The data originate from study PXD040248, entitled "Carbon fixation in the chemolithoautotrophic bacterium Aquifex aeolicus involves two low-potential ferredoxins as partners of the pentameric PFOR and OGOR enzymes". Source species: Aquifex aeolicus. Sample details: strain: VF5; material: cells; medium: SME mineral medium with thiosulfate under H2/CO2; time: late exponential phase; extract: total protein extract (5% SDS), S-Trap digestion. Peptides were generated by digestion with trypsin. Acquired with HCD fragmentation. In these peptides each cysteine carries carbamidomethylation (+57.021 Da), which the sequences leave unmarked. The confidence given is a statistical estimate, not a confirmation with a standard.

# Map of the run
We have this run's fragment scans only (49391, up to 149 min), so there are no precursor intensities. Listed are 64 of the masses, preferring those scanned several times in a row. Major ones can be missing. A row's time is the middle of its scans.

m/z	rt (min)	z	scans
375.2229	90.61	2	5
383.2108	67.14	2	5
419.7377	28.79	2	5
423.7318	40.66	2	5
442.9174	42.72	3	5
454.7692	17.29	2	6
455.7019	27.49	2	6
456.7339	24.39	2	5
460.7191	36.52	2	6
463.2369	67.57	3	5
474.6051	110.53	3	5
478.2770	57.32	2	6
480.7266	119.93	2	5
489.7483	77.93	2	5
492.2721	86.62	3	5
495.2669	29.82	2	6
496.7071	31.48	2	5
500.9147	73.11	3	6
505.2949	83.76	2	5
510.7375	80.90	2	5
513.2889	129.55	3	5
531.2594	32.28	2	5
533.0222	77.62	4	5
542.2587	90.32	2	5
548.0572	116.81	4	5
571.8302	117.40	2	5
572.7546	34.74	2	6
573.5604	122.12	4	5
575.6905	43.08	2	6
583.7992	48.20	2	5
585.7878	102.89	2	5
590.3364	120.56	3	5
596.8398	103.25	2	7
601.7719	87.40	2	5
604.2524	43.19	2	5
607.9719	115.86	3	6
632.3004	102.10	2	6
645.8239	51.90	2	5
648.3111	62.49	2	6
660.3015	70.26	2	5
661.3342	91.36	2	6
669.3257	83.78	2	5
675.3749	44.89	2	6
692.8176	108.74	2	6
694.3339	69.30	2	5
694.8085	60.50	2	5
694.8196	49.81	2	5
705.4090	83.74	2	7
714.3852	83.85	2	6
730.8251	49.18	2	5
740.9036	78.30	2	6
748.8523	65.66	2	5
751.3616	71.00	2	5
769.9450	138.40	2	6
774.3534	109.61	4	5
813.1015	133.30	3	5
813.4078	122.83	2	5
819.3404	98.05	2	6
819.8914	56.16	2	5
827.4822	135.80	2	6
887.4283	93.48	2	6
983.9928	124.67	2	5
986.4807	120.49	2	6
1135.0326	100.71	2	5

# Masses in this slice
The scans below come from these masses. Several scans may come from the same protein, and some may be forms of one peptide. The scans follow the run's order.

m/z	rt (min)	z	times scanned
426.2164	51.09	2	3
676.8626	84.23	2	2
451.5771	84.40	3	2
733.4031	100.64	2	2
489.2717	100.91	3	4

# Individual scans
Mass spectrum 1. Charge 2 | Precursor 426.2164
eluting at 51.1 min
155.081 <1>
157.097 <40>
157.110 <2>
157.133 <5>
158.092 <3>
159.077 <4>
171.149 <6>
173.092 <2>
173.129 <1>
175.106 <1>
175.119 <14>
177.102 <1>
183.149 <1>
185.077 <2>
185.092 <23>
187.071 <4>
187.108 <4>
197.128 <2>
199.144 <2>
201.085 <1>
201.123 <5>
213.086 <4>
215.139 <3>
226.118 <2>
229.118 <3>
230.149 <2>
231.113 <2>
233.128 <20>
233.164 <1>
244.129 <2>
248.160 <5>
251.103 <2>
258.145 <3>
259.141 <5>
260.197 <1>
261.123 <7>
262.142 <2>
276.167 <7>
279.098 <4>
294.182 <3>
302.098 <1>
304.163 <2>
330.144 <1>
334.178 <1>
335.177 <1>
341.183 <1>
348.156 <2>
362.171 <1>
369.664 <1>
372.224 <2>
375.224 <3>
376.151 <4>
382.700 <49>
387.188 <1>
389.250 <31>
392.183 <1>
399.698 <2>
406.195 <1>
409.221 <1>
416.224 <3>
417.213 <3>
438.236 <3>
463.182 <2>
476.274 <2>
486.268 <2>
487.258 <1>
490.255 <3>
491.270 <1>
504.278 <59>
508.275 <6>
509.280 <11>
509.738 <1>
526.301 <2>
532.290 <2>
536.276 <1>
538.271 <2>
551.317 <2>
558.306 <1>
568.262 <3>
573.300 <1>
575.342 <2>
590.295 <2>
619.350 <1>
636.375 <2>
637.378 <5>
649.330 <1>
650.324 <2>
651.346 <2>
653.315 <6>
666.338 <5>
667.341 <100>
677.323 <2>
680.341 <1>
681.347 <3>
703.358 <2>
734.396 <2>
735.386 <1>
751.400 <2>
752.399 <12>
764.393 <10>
Best match: SPYDLTR
Confidence in the match: 99%
Other contenders: n/a
Annotation:
a2+ 157.097
y1-H2O+ 157.110
y1-NH3+ 158.092
y1+ 175.119
b2+ 185.092
internal LT-H2O 197.128
internal DL-CO 201.123
internal LT 215.139
internal DL 229.118
internal PY-CO 233.128
y4-NH3++ 244.129
internal YD-CO 251.103
y2-NH3+ 259.141
internal PY 261.123
y2+ 276.167
internal YD 279.098
b3-H2O+ 330.144
y5++ 334.178
b3+ 348.156
y3-NH3+ 372.224
internal PYD 376.151
y6++ 382.700
y3+ 389.250
internal YDL 392.183
precursor-H2O++ 417.213
b4+ 463.182
y4-H2O+ 486.268
y4+ 504.278
y5-H2O+ 649.330
y5+ 667.341
y6+ 764.393

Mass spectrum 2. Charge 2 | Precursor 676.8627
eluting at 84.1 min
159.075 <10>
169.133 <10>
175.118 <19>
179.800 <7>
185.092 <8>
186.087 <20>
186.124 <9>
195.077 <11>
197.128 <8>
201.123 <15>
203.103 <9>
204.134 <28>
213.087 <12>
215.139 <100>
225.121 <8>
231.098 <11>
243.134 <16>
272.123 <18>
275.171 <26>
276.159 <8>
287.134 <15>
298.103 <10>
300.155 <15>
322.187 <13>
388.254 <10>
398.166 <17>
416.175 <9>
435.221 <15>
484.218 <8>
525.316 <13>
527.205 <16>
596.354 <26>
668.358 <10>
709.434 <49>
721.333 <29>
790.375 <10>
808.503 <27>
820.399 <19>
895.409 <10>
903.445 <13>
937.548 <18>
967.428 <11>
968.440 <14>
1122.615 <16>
Best match: ETGQEVLAHIAGK
Confidence in the match: 99%
Other contenders: n/a
Annotation:
internal TG 159.075
internal GQ 186.087
y2-H2O+ 186.124
a2+ 203.103
y2+ 204.134
b2-H2O+ 213.087
b2+ 231.098
y3+ 275.171
internal TGQ 287.134
internal LAH 322.187
y4+ 388.254
b4-H2O+ 398.166
b4+ 416.175
y5+ 525.316
b5-H2O+ 527.205
y6+ 596.354
precursor-NH3++ 668.358
y7+ 709.434
y8+ 808.503
y9+ 937.548
y11+ 1122.615

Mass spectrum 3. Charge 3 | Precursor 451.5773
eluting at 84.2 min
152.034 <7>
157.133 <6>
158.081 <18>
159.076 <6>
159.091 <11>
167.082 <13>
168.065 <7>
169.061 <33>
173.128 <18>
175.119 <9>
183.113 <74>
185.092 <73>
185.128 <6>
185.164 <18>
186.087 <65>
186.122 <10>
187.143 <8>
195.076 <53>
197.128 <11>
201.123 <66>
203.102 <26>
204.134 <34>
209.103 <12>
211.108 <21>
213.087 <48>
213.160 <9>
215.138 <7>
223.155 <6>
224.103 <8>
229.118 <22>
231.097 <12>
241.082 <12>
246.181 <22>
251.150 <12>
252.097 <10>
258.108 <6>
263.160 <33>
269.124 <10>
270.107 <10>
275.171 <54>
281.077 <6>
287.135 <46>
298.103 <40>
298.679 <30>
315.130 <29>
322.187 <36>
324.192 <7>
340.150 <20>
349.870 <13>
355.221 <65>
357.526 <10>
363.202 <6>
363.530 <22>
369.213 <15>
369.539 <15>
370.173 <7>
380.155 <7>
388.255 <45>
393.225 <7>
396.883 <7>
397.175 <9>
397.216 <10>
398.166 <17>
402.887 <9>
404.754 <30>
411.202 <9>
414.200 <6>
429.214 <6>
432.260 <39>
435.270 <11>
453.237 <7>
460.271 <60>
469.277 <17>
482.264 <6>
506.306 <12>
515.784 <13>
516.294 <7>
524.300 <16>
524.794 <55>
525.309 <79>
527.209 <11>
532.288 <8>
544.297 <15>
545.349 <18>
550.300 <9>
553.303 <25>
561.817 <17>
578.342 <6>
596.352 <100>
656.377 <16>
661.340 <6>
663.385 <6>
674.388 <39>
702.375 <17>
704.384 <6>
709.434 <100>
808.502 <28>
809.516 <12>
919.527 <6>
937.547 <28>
The same neutral mass as scan 2, at another charge and at about the same time. Recurring here: scan 2's y2+, y3+, y4+, y5+, y6+, y7+, y8+ and y9+.
Best match: ETGQEVLAHIAGK
Confidence in the match: 99%
Other contenders: n/a
Annotation:
internal LA-CO 157.133
internal TG 159.076
internal LA 185.128
internal VL-CO 185.164
internal GQ 186.087
y2-H2O+ 186.122
internal EV-CO 201.123
a2+ 203.102
y2+ 204.134
internal AH 209.103
internal EV-H2O 211.108
b2-H2O+ 213.087
internal VL 213.160
internal HI-CO 223.155
internal EV 229.118
b2+ 231.097
internal HI 251.150
internal QE 258.108
y5++ 263.160
internal TGQ-H2O 269.124
b3-H2O+ 270.107
y3+ 275.171
internal TGQ 287.135
y6++ 298.679
internal GQE 315.130
internal LAH 322.187
y7++ 355.221
y4+ 388.255
internal AHIA 393.225
b4-H2O+ 398.166
y8++ 404.754
internal GQEV 414.200
internal LAHI 435.270
y9-H2O++ 460.271
y9++ 469.277
y10-H2O++ 524.300
y10-NH3++ 524.794
y5+ 525.309
b5-H2O+ 527.209
y11-NH3++ 553.303
y11++ 561.817
y6+ 596.352
y7+ 709.434
y8+ 808.502
y9-H2O+ 919.527
y9+ 937.547

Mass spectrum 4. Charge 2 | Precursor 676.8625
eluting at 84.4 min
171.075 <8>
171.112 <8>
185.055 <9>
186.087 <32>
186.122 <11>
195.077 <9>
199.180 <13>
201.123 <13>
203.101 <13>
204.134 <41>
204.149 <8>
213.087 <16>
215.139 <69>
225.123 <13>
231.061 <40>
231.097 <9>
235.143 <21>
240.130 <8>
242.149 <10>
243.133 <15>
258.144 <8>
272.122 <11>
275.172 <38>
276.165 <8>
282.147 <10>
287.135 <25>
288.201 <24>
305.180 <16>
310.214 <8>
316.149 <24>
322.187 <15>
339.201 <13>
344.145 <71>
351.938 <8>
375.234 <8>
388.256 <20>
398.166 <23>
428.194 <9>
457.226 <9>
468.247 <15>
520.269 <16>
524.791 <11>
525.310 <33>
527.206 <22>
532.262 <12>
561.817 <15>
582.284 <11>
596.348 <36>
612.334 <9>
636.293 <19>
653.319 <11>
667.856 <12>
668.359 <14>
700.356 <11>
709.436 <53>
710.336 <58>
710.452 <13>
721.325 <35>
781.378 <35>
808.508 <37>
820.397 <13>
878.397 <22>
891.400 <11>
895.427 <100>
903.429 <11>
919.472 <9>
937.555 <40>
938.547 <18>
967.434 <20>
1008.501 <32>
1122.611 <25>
The same neutral mass as scan 3, at another charge and at about the same time. Shared peaks include scan 3's y3+, y4+, y5+, y6+, y7+, y8+, y9+ and y11++.
Best match: ETGQEVLAHIAGK
Confidence in the match: 99%
Other contenders: n/a
Annotation:
y2-H2O+ 186.122
a2+ 203.101
y2+ 204.134
b2-H2O+ 213.087
b2+ 231.097
internal IAG 242.149
y3-NH3+ 258.144
y3+ 275.172
internal TGQ 287.135
internal LAH 322.187
y4+ 388.256
b4-H2O+ 398.166
y10-NH3++ 524.791
y5+ 525.310
b5-H2O+ 527.206
y11++ 561.817
y6+ 596.348
y12++ 612.334
precursor-H2O++ 667.856
precursor-NH3++ 668.359
y7+ 709.436
y8+ 808.508
y9+ 937.555
y11+ 1122.611

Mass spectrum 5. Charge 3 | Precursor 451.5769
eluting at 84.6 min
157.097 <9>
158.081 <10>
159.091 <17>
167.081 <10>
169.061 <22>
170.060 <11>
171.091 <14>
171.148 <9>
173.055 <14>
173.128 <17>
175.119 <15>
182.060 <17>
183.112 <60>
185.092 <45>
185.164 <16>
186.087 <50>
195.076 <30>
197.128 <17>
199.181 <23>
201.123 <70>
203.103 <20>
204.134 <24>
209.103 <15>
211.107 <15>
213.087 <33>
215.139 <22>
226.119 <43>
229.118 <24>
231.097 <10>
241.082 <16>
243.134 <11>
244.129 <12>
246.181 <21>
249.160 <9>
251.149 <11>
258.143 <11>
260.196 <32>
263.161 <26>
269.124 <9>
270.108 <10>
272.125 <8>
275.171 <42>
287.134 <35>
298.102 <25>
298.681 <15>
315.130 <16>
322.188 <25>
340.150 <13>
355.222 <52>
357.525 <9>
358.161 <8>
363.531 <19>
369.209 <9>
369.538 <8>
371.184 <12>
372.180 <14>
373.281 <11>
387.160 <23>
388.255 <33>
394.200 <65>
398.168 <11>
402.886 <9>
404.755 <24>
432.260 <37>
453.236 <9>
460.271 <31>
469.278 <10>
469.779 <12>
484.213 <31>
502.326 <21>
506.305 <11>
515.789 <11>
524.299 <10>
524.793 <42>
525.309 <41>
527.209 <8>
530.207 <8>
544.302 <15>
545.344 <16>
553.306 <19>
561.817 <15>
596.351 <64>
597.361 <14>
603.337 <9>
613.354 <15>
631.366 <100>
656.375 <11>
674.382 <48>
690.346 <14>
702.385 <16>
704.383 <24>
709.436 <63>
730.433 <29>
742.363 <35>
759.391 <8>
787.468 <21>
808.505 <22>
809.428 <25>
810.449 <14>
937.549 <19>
The same precursor as scan 3 and at about the same time. The peaks in common include scan 3's y6++, y7+, y7++, y8+, y8++, y9+, y9++ and y11++.
Best match: ETGQEVLAHIAGK
Confidence in the match: 99%
Other contenders: n/a
Annotation:
a2+ 203.103
y2+ 204.134
b2-H2O+ 213.087
b2+ 231.097
y3-NH3+ 258.143
y5++ 263.161
internal TGQ-H2O 269.124
b3-H2O+ 270.108
y3+ 275.171
internal TGQ 287.134
y6++ 298.681
internal GQE 315.130
internal LAH 322.188
y7++ 355.222
y4+ 388.255
b4-H2O+ 398.168
y8++ 404.755
y9-H2O++ 460.271
y9++ 469.278
y10-H2O++ 524.299
y10-NH3++ 524.793
y5+ 525.309
b5-H2O+ 527.209
y11-NH3++ 553.306
y11++ 561.817
y6+ 596.351
y12-H2O++ 603.337
y7+ 709.436
y8+ 808.505
y9+ 937.549

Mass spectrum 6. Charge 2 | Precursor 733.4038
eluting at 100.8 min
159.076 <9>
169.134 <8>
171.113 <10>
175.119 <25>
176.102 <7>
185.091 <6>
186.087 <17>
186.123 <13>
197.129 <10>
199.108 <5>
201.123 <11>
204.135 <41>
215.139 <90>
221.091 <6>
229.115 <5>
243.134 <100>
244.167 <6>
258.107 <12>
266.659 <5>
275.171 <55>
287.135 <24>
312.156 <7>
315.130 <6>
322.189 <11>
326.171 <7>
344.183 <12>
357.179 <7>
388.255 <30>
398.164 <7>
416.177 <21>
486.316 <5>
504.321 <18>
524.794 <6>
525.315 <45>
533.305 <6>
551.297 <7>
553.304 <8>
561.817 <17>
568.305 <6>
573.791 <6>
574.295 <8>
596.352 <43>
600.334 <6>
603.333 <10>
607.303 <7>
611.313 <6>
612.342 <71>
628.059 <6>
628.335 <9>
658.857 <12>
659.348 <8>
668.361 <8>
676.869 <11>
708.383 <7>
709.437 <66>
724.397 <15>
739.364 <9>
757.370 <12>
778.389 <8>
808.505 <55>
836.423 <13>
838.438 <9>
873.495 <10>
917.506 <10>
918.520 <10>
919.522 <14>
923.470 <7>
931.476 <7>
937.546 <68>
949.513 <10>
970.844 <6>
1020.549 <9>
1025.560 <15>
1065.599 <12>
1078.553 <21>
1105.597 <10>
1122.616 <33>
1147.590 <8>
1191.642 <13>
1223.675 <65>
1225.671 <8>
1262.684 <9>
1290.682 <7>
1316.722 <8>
Compared with scan 2, the neutral mass is about 113.08 Da heavier. The peaks in common include that scan's y3+, y4+, y5+, y6+, y7+, y8+, y9+ and y11+. Shifted by that mass: that scan's b2+ to 344.183 (b3+ here).
Best match: LETGQEVLAHIAGK
Confidence in the match: 99%
Other contenders: n/a
Annotation:
internal TG 159.076
internal GQ 186.087
y2-H2O+ 186.123
y2+ 204.135
a2+ 215.139
b2+ 243.134
internal QE 258.107
y3+ 275.171
internal TGQ 287.135
internal GQE 315.130
internal LAH 322.189
b3-H2O+ 326.171
b3+ 344.183
internal QEV 357.179
y4+ 388.255
internal ETGQ 416.177
y10-NH3++ 524.794
y5+ 525.315
y10++ 533.305
y11-NH3++ 553.304
y11++ 561.817
y6+ 596.352
y12-H2O++ 603.333
y12++ 612.342
y13++ 676.869
y7+ 709.437
precursor-H2O++ 724.397
b7-H2O+ 739.364
b7+ 757.370
y8+ 808.505
y9+ 937.546
y10+ 1065.599
b10+ 1078.553
y11-NH3+ 1105.597
y11+ 1122.616
b11+ 1191.642
y12+ 1223.675
b12+ 1262.684

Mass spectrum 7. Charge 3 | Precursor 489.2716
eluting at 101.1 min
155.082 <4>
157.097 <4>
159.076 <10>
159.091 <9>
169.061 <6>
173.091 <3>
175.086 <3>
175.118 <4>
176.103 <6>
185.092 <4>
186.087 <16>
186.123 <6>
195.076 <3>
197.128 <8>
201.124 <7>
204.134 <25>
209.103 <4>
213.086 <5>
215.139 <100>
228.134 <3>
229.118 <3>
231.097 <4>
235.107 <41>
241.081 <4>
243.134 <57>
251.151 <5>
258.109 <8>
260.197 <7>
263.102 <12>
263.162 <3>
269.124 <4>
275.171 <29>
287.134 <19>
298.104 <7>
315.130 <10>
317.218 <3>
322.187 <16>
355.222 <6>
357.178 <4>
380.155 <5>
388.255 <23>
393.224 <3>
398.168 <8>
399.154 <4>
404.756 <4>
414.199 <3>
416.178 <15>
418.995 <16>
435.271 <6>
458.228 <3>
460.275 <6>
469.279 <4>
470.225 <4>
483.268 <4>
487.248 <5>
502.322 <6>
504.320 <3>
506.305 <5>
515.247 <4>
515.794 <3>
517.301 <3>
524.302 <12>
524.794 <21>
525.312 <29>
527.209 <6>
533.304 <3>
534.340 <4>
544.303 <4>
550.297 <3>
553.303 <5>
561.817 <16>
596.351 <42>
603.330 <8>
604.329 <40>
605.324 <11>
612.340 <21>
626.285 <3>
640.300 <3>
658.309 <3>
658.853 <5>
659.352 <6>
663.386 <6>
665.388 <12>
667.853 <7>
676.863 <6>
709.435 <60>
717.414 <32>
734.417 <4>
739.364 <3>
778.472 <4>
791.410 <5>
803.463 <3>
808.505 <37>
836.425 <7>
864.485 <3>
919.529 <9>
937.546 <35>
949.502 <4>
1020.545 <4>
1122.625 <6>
The same neutral mass as scan 6, in a different charge state and at about the same time. Recurring here: scan 6's y7+, y8+, y9+, y10++, y11+, y11++, y12++ and y13++.
Best match: LETGQEVLAHIAGK
Confidence in the match: 99%
Other contenders: n/a
Annotation:
internal TG 159.076
internal GQ 186.087
y2-H2O+ 186.123
internal EV-CO 201.124
y2+ 204.134
internal AH 209.103
internal ET-H2O 213.086
a2+ 215.139
internal EV 229.118
internal ET 231.097
b2+ 243.134
internal HI 251.151
internal QE 258.109
y5++ 263.162
internal TGQ-H2O 269.124
y3+ 275.171
internal TGQ 287.134
internal GQE 315.130
internal LAH 322.187
y7++ 355.222
internal QEV 357.178
y4+ 388.255
internal AHIA 393.224
y8++ 404.756
internal GQEV 414.199
internal ETGQ 416.178
internal LAHI 435.271
y9-H2O++ 460.275
y9++ 469.279
precursor-H2O+++ 483.268
y10-H2O++ 524.302
y10-NH3++ 524.794
y5+ 525.312
y10++ 533.304
y11-NH3++ 553.303
y11++ 561.817
y6+ 596.351
y12-H2O++ 603.330
y12++ 612.340
b6-H2O+ 640.300
b6+ 658.309
y13-H2O++ 667.853
y13++ 676.863
y7+ 709.435
b7-H2O+ 739.364
y8+ 808.505
y9-H2O+ 919.529
y9+ 937.546
y11+ 1122.625

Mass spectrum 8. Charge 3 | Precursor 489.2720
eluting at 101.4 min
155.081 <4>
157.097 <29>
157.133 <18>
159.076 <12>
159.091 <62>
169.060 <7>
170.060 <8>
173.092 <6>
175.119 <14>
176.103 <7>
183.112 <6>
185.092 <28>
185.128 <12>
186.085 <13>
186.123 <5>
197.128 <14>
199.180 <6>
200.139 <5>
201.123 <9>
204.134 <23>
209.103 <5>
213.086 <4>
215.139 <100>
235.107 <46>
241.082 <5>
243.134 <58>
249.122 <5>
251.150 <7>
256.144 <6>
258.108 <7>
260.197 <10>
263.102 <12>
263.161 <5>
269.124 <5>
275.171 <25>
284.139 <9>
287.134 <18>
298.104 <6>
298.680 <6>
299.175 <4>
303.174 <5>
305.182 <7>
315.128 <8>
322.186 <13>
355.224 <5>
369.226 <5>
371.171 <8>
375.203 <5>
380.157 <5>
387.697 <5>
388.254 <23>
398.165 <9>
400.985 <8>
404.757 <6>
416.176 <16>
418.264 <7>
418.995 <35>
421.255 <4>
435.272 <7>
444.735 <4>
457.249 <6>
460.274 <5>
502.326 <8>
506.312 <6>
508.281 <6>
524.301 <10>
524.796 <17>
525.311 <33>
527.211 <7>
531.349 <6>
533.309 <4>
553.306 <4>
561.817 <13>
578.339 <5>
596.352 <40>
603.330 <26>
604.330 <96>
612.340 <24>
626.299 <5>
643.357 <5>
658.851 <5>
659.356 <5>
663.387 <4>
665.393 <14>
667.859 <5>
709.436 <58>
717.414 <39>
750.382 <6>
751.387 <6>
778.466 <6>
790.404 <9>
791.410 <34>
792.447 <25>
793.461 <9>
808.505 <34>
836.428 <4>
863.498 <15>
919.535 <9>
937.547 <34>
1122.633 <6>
Same neutral mass as scan 6, at another charge. Shared peaks include that scan's y6+, y7+, y8+, y9+, y10++, y11+, y11++ and y12++.
Best match: LETGQEVLAHIAGK
Confidence in the match: 99%
Other contenders: n/a
Annotation:
y2-H2O+ 186.123
y2+ 204.134
a2+ 215.139
b2+ 243.134
y5++ 263.161
internal TGQ-H2O 269.124
y3+ 275.171
internal TGQ 287.134
y6++ 298.680
internal GQE 315.128
internal LAH 322.186
y7++ 355.224
y4+ 388.254
y8++ 404.757
internal ETGQ 416.176
internal VLAH 421.255
internal LAHI 435.272
y9-H2O++ 460.274
y10-H2O++ 524.301
y10-NH3++ 524.796
y5+ 525.311
y10++ 533.309
y11-NH3++ 553.306
y11++ 561.817
y6+ 596.352
y12-H2O++ 603.330
y12++ 612.340
y13-H2O++ 667.859
y7+ 709.436
y8+ 808.505
y9-H2O+ 919.535
y9+ 937.547
y11+ 1122.633

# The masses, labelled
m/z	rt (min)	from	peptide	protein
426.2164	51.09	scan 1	SPYDLTR	infA
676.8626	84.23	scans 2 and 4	ETGQEVLAHIAGK	infA
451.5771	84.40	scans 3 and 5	ETGQEVLAHIAGK	infA
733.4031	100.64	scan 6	LETGQEVLAHIAGK	infA
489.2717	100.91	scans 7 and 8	LETGQEVLAHIAGK	infA

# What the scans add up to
- Scans 1, 2, 3, 4, 5, 6, 7 and 8: 3 peptides of Translation initiation factor IF-1 (infA, O66488). These scans cover residues 35-48 and 67-73 of its 80 residues.